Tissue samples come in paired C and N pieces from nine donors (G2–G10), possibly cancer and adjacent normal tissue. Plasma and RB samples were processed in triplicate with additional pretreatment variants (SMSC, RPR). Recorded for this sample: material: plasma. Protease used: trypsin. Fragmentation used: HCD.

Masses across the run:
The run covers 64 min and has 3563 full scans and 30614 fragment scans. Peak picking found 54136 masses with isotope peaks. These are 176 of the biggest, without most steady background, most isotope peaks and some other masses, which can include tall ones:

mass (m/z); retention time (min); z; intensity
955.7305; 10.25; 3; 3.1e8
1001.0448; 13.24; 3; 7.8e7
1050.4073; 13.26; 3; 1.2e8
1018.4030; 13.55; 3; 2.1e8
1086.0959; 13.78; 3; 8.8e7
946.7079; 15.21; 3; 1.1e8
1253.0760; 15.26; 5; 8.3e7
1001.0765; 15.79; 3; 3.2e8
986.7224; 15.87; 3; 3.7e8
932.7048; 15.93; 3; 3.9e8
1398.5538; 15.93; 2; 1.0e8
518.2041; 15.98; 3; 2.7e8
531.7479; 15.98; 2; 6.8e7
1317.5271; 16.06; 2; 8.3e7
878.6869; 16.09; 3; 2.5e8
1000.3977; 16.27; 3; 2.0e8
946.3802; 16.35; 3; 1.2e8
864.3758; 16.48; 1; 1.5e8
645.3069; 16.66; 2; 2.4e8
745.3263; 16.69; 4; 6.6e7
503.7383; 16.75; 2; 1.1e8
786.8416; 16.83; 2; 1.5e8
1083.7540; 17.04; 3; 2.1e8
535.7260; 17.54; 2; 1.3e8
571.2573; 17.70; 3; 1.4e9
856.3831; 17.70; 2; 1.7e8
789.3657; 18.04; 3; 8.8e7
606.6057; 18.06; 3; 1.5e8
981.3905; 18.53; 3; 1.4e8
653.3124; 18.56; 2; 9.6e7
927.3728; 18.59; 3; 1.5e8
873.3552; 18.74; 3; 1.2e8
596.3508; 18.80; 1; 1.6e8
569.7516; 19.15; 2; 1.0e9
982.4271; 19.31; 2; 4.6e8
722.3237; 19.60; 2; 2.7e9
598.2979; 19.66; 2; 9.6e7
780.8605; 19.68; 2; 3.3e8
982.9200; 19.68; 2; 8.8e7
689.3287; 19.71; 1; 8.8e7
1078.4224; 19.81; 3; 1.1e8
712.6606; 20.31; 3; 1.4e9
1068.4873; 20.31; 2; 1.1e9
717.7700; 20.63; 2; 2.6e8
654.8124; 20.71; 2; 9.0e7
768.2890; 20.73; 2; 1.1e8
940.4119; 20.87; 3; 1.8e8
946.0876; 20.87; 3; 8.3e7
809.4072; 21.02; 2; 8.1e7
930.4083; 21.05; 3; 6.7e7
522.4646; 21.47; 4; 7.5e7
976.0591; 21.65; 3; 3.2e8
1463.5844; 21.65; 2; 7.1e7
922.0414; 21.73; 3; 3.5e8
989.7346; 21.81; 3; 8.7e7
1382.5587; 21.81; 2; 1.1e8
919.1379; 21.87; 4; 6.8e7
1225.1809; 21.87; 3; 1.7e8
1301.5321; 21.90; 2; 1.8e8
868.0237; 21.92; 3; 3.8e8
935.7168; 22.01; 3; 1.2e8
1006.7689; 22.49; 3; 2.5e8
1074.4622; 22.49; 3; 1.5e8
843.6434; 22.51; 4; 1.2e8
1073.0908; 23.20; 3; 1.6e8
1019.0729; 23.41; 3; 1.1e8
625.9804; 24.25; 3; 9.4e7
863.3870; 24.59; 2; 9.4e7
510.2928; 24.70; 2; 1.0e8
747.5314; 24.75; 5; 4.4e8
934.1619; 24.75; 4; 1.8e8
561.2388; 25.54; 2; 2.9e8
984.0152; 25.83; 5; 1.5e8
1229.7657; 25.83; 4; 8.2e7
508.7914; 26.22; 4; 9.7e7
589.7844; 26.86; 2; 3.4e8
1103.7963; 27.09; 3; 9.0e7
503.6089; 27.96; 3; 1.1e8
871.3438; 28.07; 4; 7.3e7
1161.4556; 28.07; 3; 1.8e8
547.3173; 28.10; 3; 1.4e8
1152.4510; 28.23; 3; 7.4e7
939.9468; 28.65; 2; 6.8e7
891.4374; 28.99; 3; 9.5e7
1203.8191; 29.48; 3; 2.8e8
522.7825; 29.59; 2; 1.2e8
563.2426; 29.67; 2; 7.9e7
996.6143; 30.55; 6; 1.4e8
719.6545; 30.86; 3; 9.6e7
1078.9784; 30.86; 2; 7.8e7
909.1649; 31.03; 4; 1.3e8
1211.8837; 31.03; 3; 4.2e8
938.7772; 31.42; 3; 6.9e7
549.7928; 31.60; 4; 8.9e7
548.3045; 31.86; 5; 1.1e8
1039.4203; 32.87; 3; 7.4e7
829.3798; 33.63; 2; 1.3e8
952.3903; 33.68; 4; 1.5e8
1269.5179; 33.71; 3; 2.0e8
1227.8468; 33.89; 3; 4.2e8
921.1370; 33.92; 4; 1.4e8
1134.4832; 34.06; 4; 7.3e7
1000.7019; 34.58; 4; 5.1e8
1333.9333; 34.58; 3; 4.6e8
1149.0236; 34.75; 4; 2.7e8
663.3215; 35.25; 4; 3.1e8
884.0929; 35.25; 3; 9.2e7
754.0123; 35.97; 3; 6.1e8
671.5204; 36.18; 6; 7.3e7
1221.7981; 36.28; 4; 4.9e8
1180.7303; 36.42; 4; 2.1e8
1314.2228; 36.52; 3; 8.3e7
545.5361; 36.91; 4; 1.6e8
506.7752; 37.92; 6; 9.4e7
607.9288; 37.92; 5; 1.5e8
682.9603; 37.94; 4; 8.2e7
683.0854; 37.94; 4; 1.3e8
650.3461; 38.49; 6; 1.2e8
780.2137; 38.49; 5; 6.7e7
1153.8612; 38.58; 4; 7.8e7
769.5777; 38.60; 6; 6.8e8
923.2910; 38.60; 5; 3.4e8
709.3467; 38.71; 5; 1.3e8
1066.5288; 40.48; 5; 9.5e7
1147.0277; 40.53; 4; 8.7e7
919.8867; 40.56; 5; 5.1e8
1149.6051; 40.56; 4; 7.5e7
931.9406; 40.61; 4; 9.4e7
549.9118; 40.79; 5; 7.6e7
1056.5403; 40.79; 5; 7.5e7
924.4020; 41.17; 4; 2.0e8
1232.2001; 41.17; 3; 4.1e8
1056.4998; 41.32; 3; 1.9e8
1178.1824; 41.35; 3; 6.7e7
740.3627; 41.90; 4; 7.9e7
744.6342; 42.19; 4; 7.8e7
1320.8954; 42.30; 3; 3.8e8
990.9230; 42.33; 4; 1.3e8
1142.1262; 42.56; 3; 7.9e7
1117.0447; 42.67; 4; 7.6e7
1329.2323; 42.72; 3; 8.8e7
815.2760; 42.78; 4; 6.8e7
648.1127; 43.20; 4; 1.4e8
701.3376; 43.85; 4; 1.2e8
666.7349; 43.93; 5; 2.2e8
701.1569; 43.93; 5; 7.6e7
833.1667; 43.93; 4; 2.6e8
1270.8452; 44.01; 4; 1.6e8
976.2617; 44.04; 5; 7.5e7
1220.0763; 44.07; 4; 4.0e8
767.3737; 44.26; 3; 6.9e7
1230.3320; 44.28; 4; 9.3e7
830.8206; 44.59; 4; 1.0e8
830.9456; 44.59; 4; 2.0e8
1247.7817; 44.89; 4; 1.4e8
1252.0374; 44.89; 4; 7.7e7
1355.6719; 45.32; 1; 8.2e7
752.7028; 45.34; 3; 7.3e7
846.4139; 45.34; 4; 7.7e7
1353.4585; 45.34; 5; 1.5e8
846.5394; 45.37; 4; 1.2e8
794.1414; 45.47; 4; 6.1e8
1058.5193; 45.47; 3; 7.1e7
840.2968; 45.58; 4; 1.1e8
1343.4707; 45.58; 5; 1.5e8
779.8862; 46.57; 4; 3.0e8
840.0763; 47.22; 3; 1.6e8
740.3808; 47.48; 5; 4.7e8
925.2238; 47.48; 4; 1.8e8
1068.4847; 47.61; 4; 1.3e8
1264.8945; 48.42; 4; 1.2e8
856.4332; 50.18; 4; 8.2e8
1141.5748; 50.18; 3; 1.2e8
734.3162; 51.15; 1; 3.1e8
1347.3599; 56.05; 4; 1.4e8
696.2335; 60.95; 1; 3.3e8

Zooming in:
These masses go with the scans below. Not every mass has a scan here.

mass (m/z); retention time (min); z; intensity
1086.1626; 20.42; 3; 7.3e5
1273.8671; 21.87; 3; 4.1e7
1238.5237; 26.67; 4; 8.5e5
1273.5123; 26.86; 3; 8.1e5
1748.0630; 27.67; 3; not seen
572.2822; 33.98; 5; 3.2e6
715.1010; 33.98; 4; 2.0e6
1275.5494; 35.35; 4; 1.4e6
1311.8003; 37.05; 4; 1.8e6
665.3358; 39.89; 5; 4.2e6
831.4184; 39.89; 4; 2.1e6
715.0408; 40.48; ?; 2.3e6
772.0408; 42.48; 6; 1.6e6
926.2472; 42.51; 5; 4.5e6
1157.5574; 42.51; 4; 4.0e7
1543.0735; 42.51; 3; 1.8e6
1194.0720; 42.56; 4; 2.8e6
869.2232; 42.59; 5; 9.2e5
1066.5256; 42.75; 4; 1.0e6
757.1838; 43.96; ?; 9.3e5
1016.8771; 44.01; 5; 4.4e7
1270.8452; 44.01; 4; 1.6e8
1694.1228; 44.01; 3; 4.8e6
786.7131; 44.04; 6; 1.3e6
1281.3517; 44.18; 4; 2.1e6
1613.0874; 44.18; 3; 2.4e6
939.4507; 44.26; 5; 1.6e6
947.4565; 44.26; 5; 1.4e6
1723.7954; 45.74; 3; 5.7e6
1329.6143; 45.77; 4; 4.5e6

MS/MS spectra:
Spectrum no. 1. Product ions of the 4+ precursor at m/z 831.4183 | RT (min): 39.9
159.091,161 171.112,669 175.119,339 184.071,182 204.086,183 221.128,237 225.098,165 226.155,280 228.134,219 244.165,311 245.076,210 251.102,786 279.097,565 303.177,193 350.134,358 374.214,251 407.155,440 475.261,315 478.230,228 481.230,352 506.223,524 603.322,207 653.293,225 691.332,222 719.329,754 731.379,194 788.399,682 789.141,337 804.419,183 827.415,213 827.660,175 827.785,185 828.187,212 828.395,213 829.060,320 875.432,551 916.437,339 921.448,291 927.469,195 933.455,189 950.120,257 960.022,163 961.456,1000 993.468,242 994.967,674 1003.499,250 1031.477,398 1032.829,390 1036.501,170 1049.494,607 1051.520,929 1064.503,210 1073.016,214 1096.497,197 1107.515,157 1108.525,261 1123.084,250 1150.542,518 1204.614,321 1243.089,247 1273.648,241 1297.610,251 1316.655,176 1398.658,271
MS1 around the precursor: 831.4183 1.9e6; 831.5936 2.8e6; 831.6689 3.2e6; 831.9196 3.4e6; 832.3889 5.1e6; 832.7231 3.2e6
What each peak is: 244.165 -> y_2 | 921.448 -> y_7 | 960.022 -> y_16++ | 1123.084 -> y_18++ | 1204.614 -> y_19++ | 1316.655 -> y_21++ | 1003.499 -> y_25+++ | 1051.520 -> y_27+++ | 171.112 -> b_2 | 228.134 -> b_3 | 691.332 -> b_8 | 226.155 -> y_2-H2O
Peptide matches:
  AVGSGATFSHYYYMILSRGQIVFMNREPK (prob. 90%)
Further peaks fit a co-eluting peptide: DYAGVFSDAGLTFTSSSGQQTAQR/3 at m/z 832.05, with 175.119 -> y_1 | 279.097 -> b_2 | 303.177 -> y_2 | 350.134 -> b_3 | 374.214 -> y_3 | 407.155 -> b_4 | 475.261 -> y_4 | 506.223 -> b_5 | 603.322 -> y_5 | 653.293 -> b_6 | 731.379 -> y_6 | 788.399 -> y_7 | 875.432 -> y_8 | 1049.494 -> y_10 | 1096.497 -> b_11 | 1150.542 -> y_11 | 1297.610 -> y_12 | 1398.658 -> y_13

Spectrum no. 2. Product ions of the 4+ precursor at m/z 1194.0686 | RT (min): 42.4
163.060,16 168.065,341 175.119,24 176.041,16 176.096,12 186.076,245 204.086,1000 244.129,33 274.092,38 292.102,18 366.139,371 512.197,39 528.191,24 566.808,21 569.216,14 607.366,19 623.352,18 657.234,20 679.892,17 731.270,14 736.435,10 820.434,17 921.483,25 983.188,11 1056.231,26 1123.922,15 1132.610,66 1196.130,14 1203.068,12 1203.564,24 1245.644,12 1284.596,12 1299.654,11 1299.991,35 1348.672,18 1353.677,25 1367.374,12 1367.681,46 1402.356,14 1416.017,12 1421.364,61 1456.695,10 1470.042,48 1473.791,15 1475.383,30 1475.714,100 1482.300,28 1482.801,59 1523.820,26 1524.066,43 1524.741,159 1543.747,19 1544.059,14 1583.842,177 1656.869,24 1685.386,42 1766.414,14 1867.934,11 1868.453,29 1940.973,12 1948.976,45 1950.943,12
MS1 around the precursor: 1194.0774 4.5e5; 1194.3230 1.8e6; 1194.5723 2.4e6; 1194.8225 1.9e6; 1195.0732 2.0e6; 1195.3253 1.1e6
What each peak is: 175.119 -> y_1 | 820.434 -> y_7 | 921.483 -> y_8 | 607.366 -> b_5 | 1132.610 -> b_10 | 566.808 -> b_10++ | 623.352 -> b_11++ | 679.892 -> b_12++ | 736.435 -> b_13++ | 1475.714 -> y_14-NH3 | 168.065 -> oxonium HexNAc-2H2O | 186.076 -> oxonium HexNAc-H2O | 204.086 -> oxonium HexNAc | 366.139 -> oxonium HexHexNAc | 512.197 -> oxonium HexHexNAcFuc | 528.191 -> oxonium Hex2HexNAc | 1056.231 -> Y1+++ | 1123.922 -> Y2+++ | 1482.300 -> Y0++ | 1583.842 -> Y1++ | 1656.869 -> Y1+Fuc++ | 1685.386 -> Y2++ | 1766.414 -> Y3++ | 1482.801 -> Y0++ isotope
Peptide matches:
  LSLHRPALEDLLLGSEANLTC[Carbamidomethyl]TLTGLR, glycosylated (about 1810 Da of glycan, composition uncertain) (prob. 90%)

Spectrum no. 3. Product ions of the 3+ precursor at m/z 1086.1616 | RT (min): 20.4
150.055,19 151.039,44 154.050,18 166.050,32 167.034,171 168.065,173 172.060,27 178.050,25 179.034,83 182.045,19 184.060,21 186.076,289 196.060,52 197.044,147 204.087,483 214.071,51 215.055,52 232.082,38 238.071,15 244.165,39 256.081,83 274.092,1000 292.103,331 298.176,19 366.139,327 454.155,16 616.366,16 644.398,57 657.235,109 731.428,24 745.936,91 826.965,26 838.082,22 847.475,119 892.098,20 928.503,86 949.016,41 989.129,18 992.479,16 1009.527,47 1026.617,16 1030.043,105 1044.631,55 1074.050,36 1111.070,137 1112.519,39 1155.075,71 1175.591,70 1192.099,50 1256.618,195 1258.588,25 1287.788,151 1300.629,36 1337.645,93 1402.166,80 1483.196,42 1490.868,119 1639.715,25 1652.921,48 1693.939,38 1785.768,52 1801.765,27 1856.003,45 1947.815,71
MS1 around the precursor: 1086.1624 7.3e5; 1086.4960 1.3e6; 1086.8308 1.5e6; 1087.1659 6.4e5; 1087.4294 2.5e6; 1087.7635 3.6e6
What each peak is: -
Peptide matches: no peptide assigned

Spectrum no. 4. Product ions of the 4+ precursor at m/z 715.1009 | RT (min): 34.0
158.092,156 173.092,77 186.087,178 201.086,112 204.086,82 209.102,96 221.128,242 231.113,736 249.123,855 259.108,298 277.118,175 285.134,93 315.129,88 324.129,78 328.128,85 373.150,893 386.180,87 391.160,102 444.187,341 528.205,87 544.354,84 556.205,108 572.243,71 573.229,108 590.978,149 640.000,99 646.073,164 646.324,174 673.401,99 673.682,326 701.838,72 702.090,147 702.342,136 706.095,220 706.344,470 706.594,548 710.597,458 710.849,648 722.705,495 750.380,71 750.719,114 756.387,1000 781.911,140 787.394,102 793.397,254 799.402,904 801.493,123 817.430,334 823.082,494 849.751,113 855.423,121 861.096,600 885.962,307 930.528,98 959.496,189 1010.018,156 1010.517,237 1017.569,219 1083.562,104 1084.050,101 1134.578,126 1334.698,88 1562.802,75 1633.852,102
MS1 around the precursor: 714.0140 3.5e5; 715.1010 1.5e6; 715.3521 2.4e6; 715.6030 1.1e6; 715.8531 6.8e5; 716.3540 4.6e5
What each peak is: 544.354 -> y_4 | 673.401 -> y_5 | 801.493 -> y_6 | 930.528 -> y_7 | 1017.569 -> y_8 | 1334.698 -> y_11 | 781.911 -> y_13++ | 1633.852 -> y_14 | 817.430 -> y_14++ | 885.962 -> y_15++ | 590.978 -> y_15+++ | 959.496 -> y_16++ | 640.000 -> y_16+++ | 1010.018 -> y_17++ | 673.682 -> y_17+++ | 1083.562 -> y_18++ | 722.705 -> y_18+++ | 756.387 -> y_19+++ | 799.402 -> y_20+++ | 823.082 -> y_21+++ | 861.096 -> y_22+++ | 646.073 -> y_22++++ | 277.118 -> b_2 | 391.160 -> b_3 | 259.108 -> b_2-H2O | 373.150 -> b_3-H2O | 444.187 -> b_4-H2O | 573.229 -> b_5-H2O | 249.123 -> a_2 | 710.597 -> prec-H2O++++ | 710.849 -> prec-NH3++++ | 158.092 -> int. NA-CO | 173.092 -> int. AE-CO | 186.087 -> int. NA | 201.086 -> int. AE | 209.102 -> int. HA | 285.134 -> int. FH | 315.129 -> int. NAE | 324.129 -> int. HAD | 386.180 -> int. TFH | 646.324 -> y_22++++ isotope | 1010.517 -> y_17++ isotope
Peptide matches:
  EFNAETFTFHADICTLSEKERQIK (prob. 99%)

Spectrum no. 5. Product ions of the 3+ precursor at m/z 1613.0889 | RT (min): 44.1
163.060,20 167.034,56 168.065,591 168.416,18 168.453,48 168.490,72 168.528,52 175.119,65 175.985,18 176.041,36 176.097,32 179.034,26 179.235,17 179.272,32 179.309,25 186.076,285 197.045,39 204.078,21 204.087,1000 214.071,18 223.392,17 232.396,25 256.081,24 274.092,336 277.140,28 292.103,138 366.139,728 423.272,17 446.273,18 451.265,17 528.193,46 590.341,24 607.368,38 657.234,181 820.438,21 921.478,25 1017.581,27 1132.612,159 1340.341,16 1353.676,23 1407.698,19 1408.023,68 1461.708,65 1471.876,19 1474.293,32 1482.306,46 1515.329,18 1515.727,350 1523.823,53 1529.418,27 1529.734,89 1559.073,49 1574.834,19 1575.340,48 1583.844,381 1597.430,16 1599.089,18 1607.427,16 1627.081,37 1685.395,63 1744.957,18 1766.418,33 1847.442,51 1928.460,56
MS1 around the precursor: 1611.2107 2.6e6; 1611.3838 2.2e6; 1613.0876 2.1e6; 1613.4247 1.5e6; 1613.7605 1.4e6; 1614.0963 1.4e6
What each peak is: 175.119 -> y_1 | 446.273 -> y_4 | 820.438 -> y_7 | 921.478 -> y_8 | 451.265 -> b_4 | 607.368 -> b_5 | 1017.581 -> b_9 | 1132.612 -> b_10 | 1471.876 -> b_13 | 1744.957 -> b_16 | 590.341 -> b_5-NH3 | 423.272 -> a_4 | 168.065 -> oxonium HexNAc-2H2O | 186.076 -> oxonium HexNAc-H2O | 204.087 -> oxonium HexNAc | 274.092 -> oxonium NeuAc-H2O | 292.103 -> oxonium NeuAc | 366.139 -> oxonium HexHexNAc | 528.193 -> oxonium Hex2HexNAc | 657.234 -> oxonium HexHexNAcNeuAc | 1482.306 -> Y0++ | 1583.844 -> Y1++ | 1685.395 -> Y2++ | 1766.418 -> Y3++ | 1847.442 -> Y4++ | 1928.460 -> Y5++
Peptide matches:
  LSLHRPALEDLLLGSEAN[Glycan:HexNAc3Hex6NeuAc1]LTC[Carbamidomethyl]TLTGLR with an M+1 precursor (prob. 90%)

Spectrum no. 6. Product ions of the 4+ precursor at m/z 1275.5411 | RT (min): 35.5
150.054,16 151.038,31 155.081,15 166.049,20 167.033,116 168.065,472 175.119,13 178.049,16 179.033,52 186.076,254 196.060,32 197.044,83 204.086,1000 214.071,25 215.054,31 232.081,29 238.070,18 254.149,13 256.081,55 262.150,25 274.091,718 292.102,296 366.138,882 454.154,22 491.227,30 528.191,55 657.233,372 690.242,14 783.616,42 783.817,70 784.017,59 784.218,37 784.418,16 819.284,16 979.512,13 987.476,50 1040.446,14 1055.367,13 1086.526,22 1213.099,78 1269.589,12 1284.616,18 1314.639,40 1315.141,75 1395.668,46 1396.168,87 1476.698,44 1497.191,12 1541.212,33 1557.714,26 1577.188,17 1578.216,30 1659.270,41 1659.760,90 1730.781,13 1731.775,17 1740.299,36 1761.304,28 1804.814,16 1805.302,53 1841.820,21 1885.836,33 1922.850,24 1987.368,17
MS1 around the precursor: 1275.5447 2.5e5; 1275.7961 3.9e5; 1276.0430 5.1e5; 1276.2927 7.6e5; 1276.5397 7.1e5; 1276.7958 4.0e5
What each peak is: -
Peptide matches: none found

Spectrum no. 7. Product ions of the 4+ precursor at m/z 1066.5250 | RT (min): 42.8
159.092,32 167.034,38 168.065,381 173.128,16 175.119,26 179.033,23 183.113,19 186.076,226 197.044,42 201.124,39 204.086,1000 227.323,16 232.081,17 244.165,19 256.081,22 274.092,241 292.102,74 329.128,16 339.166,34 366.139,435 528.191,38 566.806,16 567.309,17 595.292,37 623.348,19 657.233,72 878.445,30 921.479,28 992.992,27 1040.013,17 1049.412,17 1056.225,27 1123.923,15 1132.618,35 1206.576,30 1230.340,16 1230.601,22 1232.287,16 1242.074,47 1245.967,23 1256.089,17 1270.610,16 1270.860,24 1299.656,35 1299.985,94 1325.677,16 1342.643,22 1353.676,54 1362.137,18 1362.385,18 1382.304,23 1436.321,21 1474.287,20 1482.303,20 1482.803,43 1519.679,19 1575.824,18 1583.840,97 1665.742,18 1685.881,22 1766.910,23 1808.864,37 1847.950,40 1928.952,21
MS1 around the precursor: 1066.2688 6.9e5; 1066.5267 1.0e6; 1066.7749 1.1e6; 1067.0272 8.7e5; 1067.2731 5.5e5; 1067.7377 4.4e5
What each peak is: 175.119 -> y_1 | 921.479 -> y_8 | 1325.677 -> y_24++ | 201.124 -> b_2 | 1132.618 -> b_10 | 566.806 -> b_10++ | 623.348 -> b_11++ | 183.113 -> b_2-H2O | 173.128 -> a_2 | 168.065 -> oxonium HexNAc-2H2O | 186.076 -> oxonium HexNAc-H2O | 204.086 -> oxonium HexNAc | 366.139 -> oxonium HexHexNAc | 528.191 -> oxonium Hex2HexNAc | 1056.225 -> Y1+++ | 1123.923 -> Y2+++ | 1482.303 -> Y0++ | 1583.840 -> Y1++ | 567.309 -> b_10++ isotope | 1482.803 -> Y0++ isotope
Peptide matches:
  LSLHRPALEDLLLGSEANLTC[Carbamidomethyl]TLTGLR plus an N-glycan near 1298 Da; its composition is open, taking the precursor as the M+1 isotope peak (prob. 90%)

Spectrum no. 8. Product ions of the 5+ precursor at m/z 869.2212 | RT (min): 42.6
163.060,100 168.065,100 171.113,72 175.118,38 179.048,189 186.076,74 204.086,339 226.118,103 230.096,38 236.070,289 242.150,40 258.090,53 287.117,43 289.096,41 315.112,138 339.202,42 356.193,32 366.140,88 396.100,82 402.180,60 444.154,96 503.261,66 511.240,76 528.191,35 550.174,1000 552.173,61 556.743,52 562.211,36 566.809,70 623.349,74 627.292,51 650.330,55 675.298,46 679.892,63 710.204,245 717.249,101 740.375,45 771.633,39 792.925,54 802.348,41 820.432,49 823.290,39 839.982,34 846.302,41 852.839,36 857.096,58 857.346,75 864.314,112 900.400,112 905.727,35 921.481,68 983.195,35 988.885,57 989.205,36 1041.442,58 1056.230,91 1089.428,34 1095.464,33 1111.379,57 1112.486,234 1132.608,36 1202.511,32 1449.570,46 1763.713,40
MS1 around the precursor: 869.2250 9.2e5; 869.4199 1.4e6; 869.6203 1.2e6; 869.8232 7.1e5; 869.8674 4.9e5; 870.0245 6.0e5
What each peak is: -
Peptide matches: unknown

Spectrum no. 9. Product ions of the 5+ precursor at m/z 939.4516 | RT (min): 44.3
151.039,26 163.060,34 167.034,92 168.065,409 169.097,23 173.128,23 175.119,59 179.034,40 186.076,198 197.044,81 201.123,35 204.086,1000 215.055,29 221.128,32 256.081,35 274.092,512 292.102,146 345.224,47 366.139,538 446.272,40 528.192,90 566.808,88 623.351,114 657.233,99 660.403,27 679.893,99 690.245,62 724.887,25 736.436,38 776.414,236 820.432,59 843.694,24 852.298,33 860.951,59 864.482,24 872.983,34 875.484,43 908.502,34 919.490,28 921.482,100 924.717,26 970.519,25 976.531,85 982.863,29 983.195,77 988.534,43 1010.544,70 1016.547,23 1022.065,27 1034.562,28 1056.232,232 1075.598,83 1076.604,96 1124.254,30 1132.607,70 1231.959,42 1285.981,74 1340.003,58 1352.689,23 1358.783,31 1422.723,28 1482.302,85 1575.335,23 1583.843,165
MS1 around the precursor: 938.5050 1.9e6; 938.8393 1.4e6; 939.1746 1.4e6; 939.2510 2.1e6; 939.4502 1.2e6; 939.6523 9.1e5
What each peak is: 175.119 -> y_1 | 345.224 -> y_3 | 446.272 -> y_4 | 660.403 -> y_6 | 820.432 -> y_7 | 921.482 -> y_8 | 1034.562 -> y_9 | 201.123 -> b_2 | 1132.607 -> b_10 | 566.808 -> b_10++ | 623.351 -> b_11++ | 1358.783 -> b_12 | 679.893 -> b_12++ | 736.436 -> b_13++ | 872.983 -> b_16++ | 908.502 -> b_17++ | 1022.065 -> b_19++ | 1016.547 -> y_9-H2O | 173.128 -> a_2 | 168.065 -> oxonium HexNAc-2H2O | 186.076 -> oxonium HexNAc-H2O | 204.086 -> oxonium HexNAc | 366.139 -> oxonium HexHexNAc | 528.192 -> oxonium Hex2HexNAc | 988.534 -> Y0+++ | 1056.232 -> Y1+++ | 1231.959 -> Y4+++ | 1285.981 -> Y5+++ | 1482.302 -> Y0++ | 1583.843 -> Y1++ | 169.097 -> int. PA
Peptide matches:
  LSLHRPALEDLLLGSEANLTC[Carbamidomethyl]TLTGLR plus an N-glycan near 1728 Da; its composition is open, taking the precursor as the M+2 isotope peak (prob. 90%)

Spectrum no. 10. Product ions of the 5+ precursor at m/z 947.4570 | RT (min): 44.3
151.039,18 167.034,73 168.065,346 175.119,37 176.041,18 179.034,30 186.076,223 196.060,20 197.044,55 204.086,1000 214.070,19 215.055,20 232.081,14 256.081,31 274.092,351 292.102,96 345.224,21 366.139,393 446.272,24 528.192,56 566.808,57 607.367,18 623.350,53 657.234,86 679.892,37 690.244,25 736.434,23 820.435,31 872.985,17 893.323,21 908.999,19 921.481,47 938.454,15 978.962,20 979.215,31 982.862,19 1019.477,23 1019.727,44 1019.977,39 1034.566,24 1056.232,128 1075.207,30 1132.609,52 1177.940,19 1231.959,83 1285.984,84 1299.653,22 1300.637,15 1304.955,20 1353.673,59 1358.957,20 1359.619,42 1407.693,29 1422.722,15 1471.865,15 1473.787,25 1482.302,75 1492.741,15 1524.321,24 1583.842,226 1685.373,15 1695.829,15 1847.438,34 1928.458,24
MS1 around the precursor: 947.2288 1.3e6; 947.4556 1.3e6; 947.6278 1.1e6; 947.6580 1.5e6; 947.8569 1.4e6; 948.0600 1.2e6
What each peak is: 175.119 -> y_1 | 345.224 -> y_3 | 446.272 -> y_4 | 820.435 -> y_7 | 921.481 -> y_8 | 1034.566 -> y_9 | 1492.741 -> y_14 | 607.367 -> b_5 | 1132.609 -> b_10 | 566.808 -> b_10++ | 623.350 -> b_11++ | 679.892 -> b_12++ | 1471.865 -> b_13 | 736.434 -> b_13++ | 872.985 -> b_16++ | 168.065 -> oxonium HexNAc-2H2O | 186.076 -> oxonium HexNAc-H2O | 204.086 -> oxonium HexNAc | 366.139 -> oxonium HexHexNAc | 528.192 -> oxonium Hex2HexNAc | 1056.232 -> Y1+++ | 1177.940 -> Y3+++ | 1231.959 -> Y4+++ | 1285.984 -> Y5+++ | 1482.302 -> Y0++ | 1583.842 -> Y1++ | 1685.373 -> Y2++ | 1847.438 -> Y4++ | 1928.458 -> Y5++
Peptide matches:
  LSLHRPALEDLLLGSEANLTC[Carbamidomethyl]TLTGLR, glycosylated (about 1769 Da of glycan, composition uncertain), taking the precursor as the M+1 isotope peak (prob. 90%)

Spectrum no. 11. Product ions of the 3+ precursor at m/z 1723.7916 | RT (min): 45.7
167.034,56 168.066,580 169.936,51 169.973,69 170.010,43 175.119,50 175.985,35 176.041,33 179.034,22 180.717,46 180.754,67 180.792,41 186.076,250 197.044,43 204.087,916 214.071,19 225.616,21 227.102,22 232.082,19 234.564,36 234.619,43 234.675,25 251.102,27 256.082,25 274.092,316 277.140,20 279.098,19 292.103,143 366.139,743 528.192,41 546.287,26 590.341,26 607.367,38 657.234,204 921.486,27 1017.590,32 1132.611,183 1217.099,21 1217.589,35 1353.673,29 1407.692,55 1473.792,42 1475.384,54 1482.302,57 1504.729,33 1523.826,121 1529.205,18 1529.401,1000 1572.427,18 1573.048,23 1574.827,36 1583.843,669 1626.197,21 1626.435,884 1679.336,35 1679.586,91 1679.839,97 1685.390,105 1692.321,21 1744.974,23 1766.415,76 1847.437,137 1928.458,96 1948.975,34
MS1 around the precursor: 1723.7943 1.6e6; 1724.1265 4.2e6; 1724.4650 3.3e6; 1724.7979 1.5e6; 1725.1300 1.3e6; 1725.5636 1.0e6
What each peak is: 175.119 -> y_1 | 921.486 -> y_8 | 607.367 -> b_5 | 1017.590 -> b_9 | 1132.611 -> b_10 | 1744.974 -> b_16 | 590.341 -> b_5-NH3 | 168.066 -> oxonium HexNAc-2H2O | 186.076 -> oxonium HexNAc-H2O | 204.087 -> oxonium HexNAc | 274.092 -> oxonium NeuAc-H2O | 292.103 -> oxonium NeuAc | 366.139 -> oxonium HexHexNAc | 528.192 -> oxonium Hex2HexNAc | 657.234 -> oxonium HexHexNAcNeuAc | 1482.302 -> Y0++ | 1583.843 -> Y1++ | 1685.390 -> Y2++ | 1766.415 -> Y3++ | 1847.437 -> Y4++ | 1928.458 -> Y5++
Peptide matches:
  LSLHRPALEDLLLGSEAN[Glycan:HexNAc4Hex5NeuAc2]LTC[Carbamidomethyl]TLTGLR with an M+1 precursor (prob. 90%)

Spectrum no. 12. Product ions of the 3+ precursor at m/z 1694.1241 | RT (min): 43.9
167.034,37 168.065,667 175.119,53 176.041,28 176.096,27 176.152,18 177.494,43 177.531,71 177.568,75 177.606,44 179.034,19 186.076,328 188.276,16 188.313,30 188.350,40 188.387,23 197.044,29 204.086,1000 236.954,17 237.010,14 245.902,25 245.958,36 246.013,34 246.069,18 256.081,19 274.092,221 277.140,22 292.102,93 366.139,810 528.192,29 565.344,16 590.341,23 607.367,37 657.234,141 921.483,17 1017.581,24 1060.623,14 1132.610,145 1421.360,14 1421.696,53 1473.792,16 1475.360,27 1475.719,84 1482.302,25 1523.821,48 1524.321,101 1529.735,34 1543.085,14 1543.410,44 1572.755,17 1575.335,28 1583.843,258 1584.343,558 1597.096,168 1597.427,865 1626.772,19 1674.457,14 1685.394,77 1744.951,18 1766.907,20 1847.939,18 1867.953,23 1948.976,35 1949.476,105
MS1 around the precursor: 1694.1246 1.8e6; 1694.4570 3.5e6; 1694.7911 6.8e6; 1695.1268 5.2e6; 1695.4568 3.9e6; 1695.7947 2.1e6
What each peak is: 175.119 -> y_1 | 921.483 -> y_8 | 607.367 -> b_5 | 1017.581 -> b_9 | 1132.610 -> b_10 | 1744.951 -> b_16 | 1475.719 -> y_14-NH3 | 590.341 -> b_5-NH3 | 168.065 -> oxonium HexNAc-2H2O | 186.076 -> oxonium HexNAc-H2O | 204.086 -> oxonium HexNAc | 274.092 -> oxonium NeuAc-H2O | 292.102 -> oxonium NeuAc | 366.139 -> oxonium HexHexNAc | 528.192 -> oxonium Hex2HexNAc | 657.234 -> oxonium HexHexNAcNeuAc | 1482.302 -> Y0++ | 1583.843 -> Y1++ | 1685.394 -> Y2++ | 1584.343 -> Y1++ isotope
Peptide matches:
  LSLHRPALEDLLLGSEAN[Glycan:HexNAc5Hex5NeuAc1]LTC[Carbamidomethyl]TLTGLR (prob. 90%)

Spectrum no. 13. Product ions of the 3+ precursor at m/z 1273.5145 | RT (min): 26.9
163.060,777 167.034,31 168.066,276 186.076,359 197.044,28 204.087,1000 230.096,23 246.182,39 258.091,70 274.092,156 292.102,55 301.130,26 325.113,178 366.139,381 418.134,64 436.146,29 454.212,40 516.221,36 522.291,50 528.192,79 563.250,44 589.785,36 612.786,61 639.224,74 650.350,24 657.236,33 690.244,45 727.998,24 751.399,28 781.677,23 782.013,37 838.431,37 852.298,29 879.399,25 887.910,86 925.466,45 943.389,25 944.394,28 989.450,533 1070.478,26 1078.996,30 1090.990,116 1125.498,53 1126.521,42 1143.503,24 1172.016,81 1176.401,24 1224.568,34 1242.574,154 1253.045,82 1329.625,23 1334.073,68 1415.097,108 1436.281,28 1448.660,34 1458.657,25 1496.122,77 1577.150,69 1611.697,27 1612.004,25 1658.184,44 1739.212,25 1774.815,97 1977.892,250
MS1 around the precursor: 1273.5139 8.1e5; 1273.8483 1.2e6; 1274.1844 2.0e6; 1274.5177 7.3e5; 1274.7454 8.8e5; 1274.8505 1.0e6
What each peak is: 246.182 -> y_2 | 522.291 -> y_4 | 650.350 -> y_5 | 751.399 -> y_6 | 838.431 -> y_7 | 925.466 -> y_8 | 1611.697 -> b_15-NH3 | 168.066 -> oxonium HexNAc-2H2O | 186.076 -> oxonium HexNAc-H2O | 204.087 -> oxonium HexNAc | 274.092 -> oxonium NeuAc-H2O | 292.102 -> oxonium NeuAc | 366.139 -> oxonium HexHexNAc | 528.192 -> oxonium Hex2HexNAc | 657.236 -> oxonium HexHexNAcNeuAc | 781.677 -> Y3+++ | 887.910 -> Y0++ | 989.450 -> Y1++ | 1090.990 -> Y2++ | 1172.016 -> Y3++ | 1253.045 -> Y4++ | 1334.073 -> Y5++ | 1774.815 -> Y0 | 1977.892 -> Y1 | 782.013 -> Y3+++ isotope
Peptide matches:
  FSDGLESN[Glycan:HexNAc4Hex4NeuAc2]SSTQFEVK with an M+1 precursor (prob. 90%)

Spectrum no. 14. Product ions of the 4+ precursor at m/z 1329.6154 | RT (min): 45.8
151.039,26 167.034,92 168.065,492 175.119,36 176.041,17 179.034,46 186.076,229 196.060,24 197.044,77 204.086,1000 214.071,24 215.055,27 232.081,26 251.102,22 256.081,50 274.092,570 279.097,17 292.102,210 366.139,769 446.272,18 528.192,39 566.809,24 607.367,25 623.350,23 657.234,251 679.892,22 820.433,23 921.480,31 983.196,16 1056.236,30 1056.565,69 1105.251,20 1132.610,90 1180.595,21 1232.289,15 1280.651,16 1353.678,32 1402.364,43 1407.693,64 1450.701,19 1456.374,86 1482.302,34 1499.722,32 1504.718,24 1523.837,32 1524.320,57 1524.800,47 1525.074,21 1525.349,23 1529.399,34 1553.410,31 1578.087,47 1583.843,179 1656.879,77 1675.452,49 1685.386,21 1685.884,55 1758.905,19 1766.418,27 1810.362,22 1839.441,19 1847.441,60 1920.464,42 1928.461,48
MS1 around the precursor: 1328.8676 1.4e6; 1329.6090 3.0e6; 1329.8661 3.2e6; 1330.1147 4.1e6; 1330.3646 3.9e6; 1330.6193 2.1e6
What each peak is: 175.119 -> y_1 | 446.272 -> y_4 | 820.433 -> y_7 | 921.480 -> y_8 | 607.367 -> b_5 | 1132.610 -> b_10 | 566.809 -> b_10++ | 623.350 -> b_11++ | 679.892 -> b_12++ | 168.065 -> oxonium HexNAc-2H2O | 186.076 -> oxonium HexNAc-H2O | 204.086 -> oxonium HexNAc | 274.092 -> oxonium NeuAc-H2O | 292.102 -> oxonium NeuAc | 366.139 -> oxonium HexHexNAc | 528.192 -> oxonium Hex2HexNAc | 657.234 -> oxonium HexHexNAcNeuAc | 1056.236 -> Y1+++ | 1482.302 -> Y0++ | 1583.843 -> Y1++ | 1656.879 -> Y1+Fuc++ | 1685.386 -> Y2++ | 1766.418 -> Y3++ | 1847.441 -> Y4++ | 1928.461 -> Y5++ | 1056.565 -> Y1+++ isotope | 1685.884 -> Y2++ isotope
Peptide matches:
  LSLHRPALEDLLLGSEAN[Glycan:HexNAc4Hex5Fuc1NeuAc2]LTC[Carbamidomethyl]TLTGLR with an M+1 precursor (prob. 90%)

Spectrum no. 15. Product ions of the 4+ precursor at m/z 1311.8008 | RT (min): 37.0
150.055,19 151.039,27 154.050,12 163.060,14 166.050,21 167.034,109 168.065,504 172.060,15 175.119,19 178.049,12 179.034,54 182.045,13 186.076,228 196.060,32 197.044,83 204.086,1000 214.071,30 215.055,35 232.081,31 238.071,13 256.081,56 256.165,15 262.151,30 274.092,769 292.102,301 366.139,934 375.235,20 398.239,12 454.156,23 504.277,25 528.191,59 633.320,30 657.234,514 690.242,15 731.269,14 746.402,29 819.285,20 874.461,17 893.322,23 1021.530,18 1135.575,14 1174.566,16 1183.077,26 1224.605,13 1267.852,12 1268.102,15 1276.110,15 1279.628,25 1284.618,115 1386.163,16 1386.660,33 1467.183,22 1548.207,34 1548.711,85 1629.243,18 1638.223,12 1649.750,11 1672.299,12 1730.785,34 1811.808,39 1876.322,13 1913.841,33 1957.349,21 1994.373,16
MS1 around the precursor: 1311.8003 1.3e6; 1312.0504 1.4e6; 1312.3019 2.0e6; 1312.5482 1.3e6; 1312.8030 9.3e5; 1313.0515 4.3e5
What each peak is: 175.119 -> y_1 | 262.151 -> y_2 | 375.235 -> y_3 | 504.277 -> y_4 | 633.320 -> y_5 | 746.402 -> y_6 | 874.461 -> y_7 | 1021.530 -> y_8 | 1135.575 -> y_9 | 1279.628 -> y_11 | 256.165 -> b_3 | 398.239 -> b_5 | 168.065 -> oxonium HexNAc-2H2O | 186.076 -> oxonium HexNAc-H2O | 204.086 -> oxonium HexNAc | 274.092 -> oxonium NeuAc-H2O | 292.102 -> oxonium NeuAc | 366.139 -> oxonium HexHexNAc | 528.191 -> oxonium Hex2HexNAc | 657.234 -> oxonium HexHexNAcNeuAc | 1183.077 -> Y0++ | 1284.618 -> Y1++ | 1386.163 -> Y2++ | 1467.183 -> Y3++ | 1548.207 -> Y4++ | 1629.243 -> Y5++ | 1386.660 -> Y2++ isotope | 1548.711 -> Y4++ isotope
Peptide matches:
  AALAAFNAQNNGSNFQLEEISR carrying about 2879 Da of N-glycan of unsettled composition (prob. 90%)

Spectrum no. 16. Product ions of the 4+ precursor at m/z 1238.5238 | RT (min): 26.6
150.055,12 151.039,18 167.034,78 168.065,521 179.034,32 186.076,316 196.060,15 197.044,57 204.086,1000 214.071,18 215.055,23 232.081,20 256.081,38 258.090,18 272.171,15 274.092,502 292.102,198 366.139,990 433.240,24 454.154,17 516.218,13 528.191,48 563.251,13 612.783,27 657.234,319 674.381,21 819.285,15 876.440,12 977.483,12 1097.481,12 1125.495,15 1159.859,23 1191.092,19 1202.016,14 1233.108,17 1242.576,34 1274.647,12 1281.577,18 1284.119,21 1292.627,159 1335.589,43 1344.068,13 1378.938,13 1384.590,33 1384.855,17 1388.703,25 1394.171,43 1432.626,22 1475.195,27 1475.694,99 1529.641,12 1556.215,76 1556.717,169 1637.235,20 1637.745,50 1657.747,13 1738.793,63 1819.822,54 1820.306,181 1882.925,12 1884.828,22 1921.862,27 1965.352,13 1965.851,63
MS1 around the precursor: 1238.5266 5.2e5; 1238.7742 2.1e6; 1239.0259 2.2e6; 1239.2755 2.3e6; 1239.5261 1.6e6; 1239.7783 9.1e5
What each peak is: 433.240 -> y_4 | 674.381 -> y_6 | 876.440 -> y_8 | 977.483 -> y_9 | 1274.647 -> y_12 | 1388.703 -> y_14 | 168.065 -> oxonium HexNAc-2H2O | 186.076 -> oxonium HexNAc-H2O | 204.086 -> oxonium HexNAc | 274.092 -> oxonium NeuAc-H2O | 292.102 -> oxonium NeuAc | 366.139 -> oxonium HexHexNAc | 528.191 -> oxonium Hex2HexNAc | 657.234 -> oxonium HexHexNAcNeuAc | 1191.092 -> Y0++ | 1292.627 -> Y1++ | 1394.171 -> Y2++ | 1475.195 -> Y3++ | 1556.215 -> Y4++ | 1637.235 -> Y5++ | 1556.717 -> Y4++ isotope | 1637.745 -> Y5++ isotope
Peptide matches:
  NN[Glycan:HexNAc5Hex6NeuAc2]ATVHEQVGGPSLTSDLQAQSK (prob. 90%)

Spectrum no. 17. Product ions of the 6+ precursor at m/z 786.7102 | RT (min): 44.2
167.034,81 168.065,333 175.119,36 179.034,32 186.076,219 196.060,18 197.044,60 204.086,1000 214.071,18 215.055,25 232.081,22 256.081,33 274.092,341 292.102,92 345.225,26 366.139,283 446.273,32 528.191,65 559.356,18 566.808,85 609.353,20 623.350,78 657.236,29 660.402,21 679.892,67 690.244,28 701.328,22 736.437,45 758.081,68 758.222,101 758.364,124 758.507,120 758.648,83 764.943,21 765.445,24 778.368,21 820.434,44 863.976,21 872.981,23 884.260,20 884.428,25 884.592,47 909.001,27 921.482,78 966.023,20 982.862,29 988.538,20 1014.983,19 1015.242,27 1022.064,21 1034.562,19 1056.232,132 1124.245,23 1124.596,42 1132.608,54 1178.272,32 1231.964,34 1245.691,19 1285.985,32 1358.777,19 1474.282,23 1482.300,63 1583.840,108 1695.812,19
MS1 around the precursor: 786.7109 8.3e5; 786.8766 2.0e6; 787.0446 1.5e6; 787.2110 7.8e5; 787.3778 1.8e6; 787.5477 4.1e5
What each peak is: 175.119 -> y_1 | 345.225 -> y_3 | 446.273 -> y_4 | 559.356 -> y_5 | 660.402 -> y_6 | 820.434 -> y_7 | 921.482 -> y_8 | 1034.562 -> y_9 | 1132.608 -> b_10 | 566.808 -> b_10++ | 1245.691 -> b_11 | 623.350 -> b_11++ | 1358.777 -> b_12 | 679.892 -> b_12++ | 736.437 -> b_13++ | 764.943 -> b_14++ | 872.981 -> b_16++ | 1022.064 -> b_19++ | 863.976 -> b_16-H2O++ | 168.065 -> oxonium HexNAc-2H2O | 186.076 -> oxonium HexNAc-H2O | 204.086 -> oxonium HexNAc | 274.092 -> oxonium NeuAc-H2O | 292.102 -> oxonium NeuAc | 366.139 -> oxonium HexHexNAc | 528.191 -> oxonium Hex2HexNAc | 657.236 -> oxonium HexHexNAcNeuAc | 988.538 -> Y0+++ | 1056.232 -> Y1+++ | 1231.964 -> Y4+++ | 1285.985 -> Y5+++ | 1482.300 -> Y0++ | 1583.840 -> Y1++ | 765.445 -> b_14++ isotope
Peptide matches:
  LSLHRPALEDLLLGSEAN[Glycan:HexNAc4Hex4NeuAc1]LTC[Carbamidomethyl]TLTGLR (prob. 90%)

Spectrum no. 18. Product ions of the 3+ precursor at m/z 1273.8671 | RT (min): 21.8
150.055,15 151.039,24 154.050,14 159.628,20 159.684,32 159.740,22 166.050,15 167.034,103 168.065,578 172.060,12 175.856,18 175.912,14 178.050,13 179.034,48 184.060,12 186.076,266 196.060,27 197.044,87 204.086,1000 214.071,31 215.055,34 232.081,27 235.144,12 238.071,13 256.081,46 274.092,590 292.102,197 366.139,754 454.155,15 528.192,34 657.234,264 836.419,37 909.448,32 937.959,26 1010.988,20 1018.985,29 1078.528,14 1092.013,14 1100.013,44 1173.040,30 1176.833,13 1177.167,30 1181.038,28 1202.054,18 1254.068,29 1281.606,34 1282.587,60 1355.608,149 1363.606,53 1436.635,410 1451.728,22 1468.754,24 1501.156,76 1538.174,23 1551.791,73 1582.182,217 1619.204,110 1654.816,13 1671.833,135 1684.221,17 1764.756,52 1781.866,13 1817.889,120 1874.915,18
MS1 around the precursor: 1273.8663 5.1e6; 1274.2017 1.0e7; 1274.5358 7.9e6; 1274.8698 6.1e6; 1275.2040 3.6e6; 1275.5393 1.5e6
What each peak is: -
Peptide matches: unknown

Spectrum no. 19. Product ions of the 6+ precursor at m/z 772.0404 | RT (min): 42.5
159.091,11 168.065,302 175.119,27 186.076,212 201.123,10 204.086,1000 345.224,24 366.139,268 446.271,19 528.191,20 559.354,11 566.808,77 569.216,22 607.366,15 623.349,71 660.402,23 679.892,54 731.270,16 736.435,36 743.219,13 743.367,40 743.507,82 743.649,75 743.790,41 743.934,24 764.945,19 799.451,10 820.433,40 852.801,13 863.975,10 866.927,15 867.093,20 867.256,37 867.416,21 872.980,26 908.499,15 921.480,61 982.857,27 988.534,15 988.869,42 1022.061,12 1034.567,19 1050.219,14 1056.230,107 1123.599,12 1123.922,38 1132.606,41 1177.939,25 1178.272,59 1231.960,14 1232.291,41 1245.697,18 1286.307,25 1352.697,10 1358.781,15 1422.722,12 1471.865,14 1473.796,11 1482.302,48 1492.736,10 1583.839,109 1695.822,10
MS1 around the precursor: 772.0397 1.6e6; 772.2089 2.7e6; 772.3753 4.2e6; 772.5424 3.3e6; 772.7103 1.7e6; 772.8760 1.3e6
What each peak is: 175.119 -> y_1 | 345.224 -> y_3 | 446.271 -> y_4 | 559.354 -> y_5 | 660.402 -> y_6 | 820.433 -> y_7 | 921.480 -> y_8 | 1034.567 -> y_9 | 1492.736 -> y_14 | 201.123 -> b_2 | 607.366 -> b_5 | 1132.606 -> b_10 | 566.808 -> b_10++ | 1245.697 -> b_11 | 623.349 -> b_11++ | 1358.781 -> b_12 | 679.892 -> b_12++ | 1471.865 -> b_13 | 736.435 -> b_13++ | 764.945 -> b_14++ | 872.980 -> b_16++ | 908.499 -> b_17++ | 1022.061 -> b_19++ | 799.451 -> b_15-H2O++ | 863.975 -> b_16-H2O++ | 168.065 -> oxonium HexNAc-2H2O | 186.076 -> oxonium HexNAc-H2O | 204.086 -> oxonium HexNAc | 366.139 -> oxonium HexHexNAc | 528.191 -> oxonium Hex2HexNAc | 988.534 -> Y0+++ | 1056.230 -> Y1+++ | 1123.922 -> Y2+++ | 1177.939 -> Y3+++ | 1231.960 -> Y4+++ | 1482.302 -> Y0++ | 1583.839 -> Y1++ | 988.869 -> Y0+++ isotope | 1178.272 -> Y3+++ isotope | 1232.291 -> Y4+++ isotope
Peptide matches:
  LSLHRPALEDLLLGSEAN[Glycan:HexNAc5Hex4]LTC[Carbamidomethyl]TLTGLR (prob. 90%)

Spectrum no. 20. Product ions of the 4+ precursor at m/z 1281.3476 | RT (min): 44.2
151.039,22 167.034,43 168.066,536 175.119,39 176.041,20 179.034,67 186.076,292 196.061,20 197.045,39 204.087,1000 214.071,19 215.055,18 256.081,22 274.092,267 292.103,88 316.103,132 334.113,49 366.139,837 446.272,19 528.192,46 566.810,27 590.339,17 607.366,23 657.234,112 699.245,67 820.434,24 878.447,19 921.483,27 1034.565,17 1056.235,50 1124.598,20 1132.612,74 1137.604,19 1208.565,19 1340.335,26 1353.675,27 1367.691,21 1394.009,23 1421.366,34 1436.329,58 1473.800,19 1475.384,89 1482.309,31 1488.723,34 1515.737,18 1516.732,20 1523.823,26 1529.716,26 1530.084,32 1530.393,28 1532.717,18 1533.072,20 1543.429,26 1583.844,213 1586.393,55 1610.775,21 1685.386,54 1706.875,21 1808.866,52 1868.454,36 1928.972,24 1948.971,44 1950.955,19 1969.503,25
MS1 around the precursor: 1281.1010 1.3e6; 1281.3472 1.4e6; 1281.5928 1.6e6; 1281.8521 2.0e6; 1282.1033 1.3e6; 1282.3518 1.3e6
What each peak is: 175.119 -> y_1 | 446.272 -> y_4 | 820.434 -> y_7 | 921.483 -> y_8 | 1034.565 -> y_9 | 607.366 -> b_5 | 1132.612 -> b_10 | 566.810 -> b_10++ | 590.339 -> b_5-NH3 | 168.066 -> oxonium HexNAc-2H2O | 186.076 -> oxonium HexNAc-H2O | 204.087 -> oxonium HexNAc | 274.092 -> oxonium NeuAc-H2O | 292.103 -> oxonium NeuAc | 366.139 -> oxonium HexHexNAc | 528.192 -> oxonium Hex2HexNAc | 657.234 -> oxonium HexHexNAcNeuAc | 1056.235 -> Y1+++ | 1482.309 -> Y0++ | 1583.844 -> Y1++ | 1685.386 -> Y2++
Peptide matches:
  LSLHRPALEDLLLGSEAN[Glycan:HexNAc6Hex4NeuAc1]LTC[Carbamidomethyl]TLTGLR with an M+1 precursor (prob. 90%)

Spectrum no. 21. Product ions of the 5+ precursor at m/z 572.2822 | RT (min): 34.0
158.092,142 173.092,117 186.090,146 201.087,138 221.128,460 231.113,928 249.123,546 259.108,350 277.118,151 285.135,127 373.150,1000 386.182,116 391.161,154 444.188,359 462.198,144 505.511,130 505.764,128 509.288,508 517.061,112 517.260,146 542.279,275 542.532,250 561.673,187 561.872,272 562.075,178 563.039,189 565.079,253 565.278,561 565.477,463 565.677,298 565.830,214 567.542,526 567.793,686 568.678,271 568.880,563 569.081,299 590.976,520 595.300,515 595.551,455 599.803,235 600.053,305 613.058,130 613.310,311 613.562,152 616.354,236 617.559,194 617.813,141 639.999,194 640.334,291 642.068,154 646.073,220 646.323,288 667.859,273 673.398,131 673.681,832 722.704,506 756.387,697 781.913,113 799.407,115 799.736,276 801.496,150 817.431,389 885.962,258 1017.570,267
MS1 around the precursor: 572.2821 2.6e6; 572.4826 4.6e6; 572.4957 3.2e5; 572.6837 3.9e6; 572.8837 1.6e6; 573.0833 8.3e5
Same neutral mass as scan 4, in a different charge state and at about the same time. Shared peaks include scan 4's y_14++, y_15++, y_15+++, y_16+++, y_17+++, y_18+++, y_19+++ and y_20+++.
What each peak is: 673.398 -> y_5 | 801.496 -> y_6 | 1017.570 -> y_8 | 509.288 -> y_8++ | 565.830 -> y_9++ | 616.354 -> y_10++ | 667.859 -> y_11++ | 781.913 -> y_13++ | 817.431 -> y_14++ | 885.962 -> y_15++ | 590.976 -> y_15+++ | 639.999 -> y_16+++ | 673.681 -> y_17+++ | 722.704 -> y_18+++ | 756.387 -> y_19+++ | 799.407 -> y_20+++ | 517.061 -> y_22^5 | 277.118 -> b_2 | 391.161 -> b_3 | 462.198 -> b_4 | 259.108 -> b_2-H2O | 373.150 -> b_3-H2O | 444.188 -> b_4-H2O | 249.123 -> a_2 | 568.678 -> prec-H2O^5 | 568.880 -> prec-NH3^5 | 173.092 -> int. AE-CO | 201.087 -> int. AE | 285.135 -> int. FH | 386.182 -> int. TFH | 517.260 -> y_22^5 isotope | 569.081 -> prec-NH3^5 isotope | 640.334 -> y_16+++ isotope | 799.736 -> y_20+++ isotope
Peptide matches:
  EFNAETFTFHADICTLSEKERQIK (prob. 99%)

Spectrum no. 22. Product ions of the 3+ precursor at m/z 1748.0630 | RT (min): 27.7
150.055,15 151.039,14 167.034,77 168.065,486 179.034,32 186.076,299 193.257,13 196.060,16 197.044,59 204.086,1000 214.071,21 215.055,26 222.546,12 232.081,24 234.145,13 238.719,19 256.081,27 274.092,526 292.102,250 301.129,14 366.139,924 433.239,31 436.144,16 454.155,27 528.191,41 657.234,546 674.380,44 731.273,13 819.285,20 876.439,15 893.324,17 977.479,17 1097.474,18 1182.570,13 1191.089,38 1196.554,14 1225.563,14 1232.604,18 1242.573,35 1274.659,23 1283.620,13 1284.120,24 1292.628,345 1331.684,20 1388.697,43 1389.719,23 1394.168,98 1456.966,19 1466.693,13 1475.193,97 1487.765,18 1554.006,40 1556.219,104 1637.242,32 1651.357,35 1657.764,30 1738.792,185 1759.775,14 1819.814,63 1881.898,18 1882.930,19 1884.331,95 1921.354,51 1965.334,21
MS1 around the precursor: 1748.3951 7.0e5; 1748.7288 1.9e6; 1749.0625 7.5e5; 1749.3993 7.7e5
What each peak is: 234.145 -> y_2 | 433.239 -> y_4 | 674.380 -> y_6 | 876.439 -> y_8 | 977.479 -> y_9 | 1274.659 -> y_12 | 1331.684 -> y_13 | 1388.697 -> y_14 | 1487.765 -> y_15 | 168.065 -> oxonium HexNAc-2H2O | 186.076 -> oxonium HexNAc-H2O | 204.086 -> oxonium HexNAc | 274.092 -> oxonium NeuAc-H2O | 292.102 -> oxonium NeuAc | 366.139 -> oxonium HexHexNAc | 528.191 -> oxonium Hex2HexNAc | 657.234 -> oxonium HexHexNAcNeuAc | 1191.089 -> Y0++ | 1292.628 -> Y1++ | 1394.168 -> Y2++ | 1475.193 -> Y3++ | 1556.219 -> Y4++ | 1637.242 -> Y5++
Peptide matches:
  NN[Glycan:HexNAc5Hex6NeuAc3]ATVHEQVGGPSLTSDLQAQSK (prob. 90%)

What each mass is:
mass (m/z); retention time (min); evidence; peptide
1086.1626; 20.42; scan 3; not assigned
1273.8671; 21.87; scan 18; not assigned
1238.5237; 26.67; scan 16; NN[Glycan:HexNAc5Hex6NeuAc2]ATVHEQVGGPSLTSDLQAQSK
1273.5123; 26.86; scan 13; FSDGLESN[Glycan:HexNAc4Hex4NeuAc2]SSTQFEVK with an M+1 precursor
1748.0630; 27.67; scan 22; NN[Glycan:HexNAc5Hex6NeuAc3]ATVHEQVGGPSLTSDLQAQSK
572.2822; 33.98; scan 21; EFNAETFTFHADICTLSEKERQIK
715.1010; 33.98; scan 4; EFNAETFTFHADICTLSEKERQIK
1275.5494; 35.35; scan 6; not assigned
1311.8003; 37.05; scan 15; AALAAFNAQNNGSNFQLEEISR with an N-glycan of about 2879 Da, composition not settled
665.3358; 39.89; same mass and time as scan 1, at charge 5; AVGSGATFSHYYYMILSRGQIVFMNREPK
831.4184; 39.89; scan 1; AVGSGATFSHYYYMILSRGQIVFMNREPK
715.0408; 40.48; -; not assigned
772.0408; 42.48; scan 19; LSLHRPALEDLLLGSEAN[Glycan:HexNAc5Hex4]LTC[Carbamidomethyl]TLTGLR
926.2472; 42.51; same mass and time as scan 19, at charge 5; LSLHRPALEDLLLGSEAN[Glycan:HexNAc5Hex4]LTC[Carbamidomethyl]TLTGLR
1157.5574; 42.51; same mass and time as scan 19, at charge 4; LSLHRPALEDLLLGSEAN[Glycan:HexNAc5Hex4]LTC[Carbamidomethyl]TLTGLR
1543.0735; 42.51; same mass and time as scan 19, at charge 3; LSLHRPALEDLLLGSEAN[Glycan:HexNAc5Hex4]LTC[Carbamidomethyl]TLTGLR
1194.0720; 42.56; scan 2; LSLHRPALEDLLLGSEANLTC[Carbamidomethyl]TLTGLR carrying about 1810 Da of N-glycan of unsettled composition
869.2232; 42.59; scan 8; not assigned
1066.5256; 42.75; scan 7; LSLHRPALEDLLLGSEANLTC[Carbamidomethyl]TLTGLR, glycosylated (about 1298 Da of glycan, composition uncertain), taking the precursor as the M+1 isotope peak
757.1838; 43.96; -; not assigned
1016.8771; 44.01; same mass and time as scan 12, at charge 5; LSLHRPALEDLLLGSEAN[Glycan:HexNAc5Hex5NeuAc1]LTC[Carbamidomethyl]TLTGLR
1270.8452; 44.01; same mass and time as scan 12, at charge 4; LSLHRPALEDLLLGSEAN[Glycan:HexNAc5Hex5NeuAc1]LTC[Carbamidomethyl]TLTGLR
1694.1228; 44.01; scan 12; LSLHRPALEDLLLGSEAN[Glycan:HexNAc5Hex5NeuAc1]LTC[Carbamidomethyl]TLTGLR
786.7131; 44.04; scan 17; LSLHRPALEDLLLGSEAN[Glycan:HexNAc4Hex4NeuAc1]LTC[Carbamidomethyl]TLTGLR
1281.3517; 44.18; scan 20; LSLHRPALEDLLLGSEAN[Glycan:HexNAc6Hex4NeuAc1]LTC[Carbamidomethyl]TLTGLR with an M+1 precursor
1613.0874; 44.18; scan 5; LSLHRPALEDLLLGSEAN[Glycan:HexNAc3Hex6NeuAc1]LTC[Carbamidomethyl]TLTGLR with an M+1 precursor
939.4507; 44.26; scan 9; LSLHRPALEDLLLGSEANLTC[Carbamidomethyl]TLTGLR with an N-glycan of about 1728 Da, composition not settled, taking the precursor as the M+2 isotope peak
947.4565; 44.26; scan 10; LSLHRPALEDLLLGSEANLTC[Carbamidomethyl]TLTGLR plus an N-glycan near 1769 Da; its composition is open, taking the precursor as the M+1 isotope peak
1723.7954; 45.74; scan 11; LSLHRPALEDLLLGSEAN[Glycan:HexNAc4Hex5NeuAc2]LTC[Carbamidomethyl]TLTGLR with an M+1 precursor
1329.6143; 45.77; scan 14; LSLHRPALEDLLLGSEAN[Glycan:HexNAc4Hex5Fuc1NeuAc2]LTC[Carbamidomethyl]TLTGLR with an M+1 precursor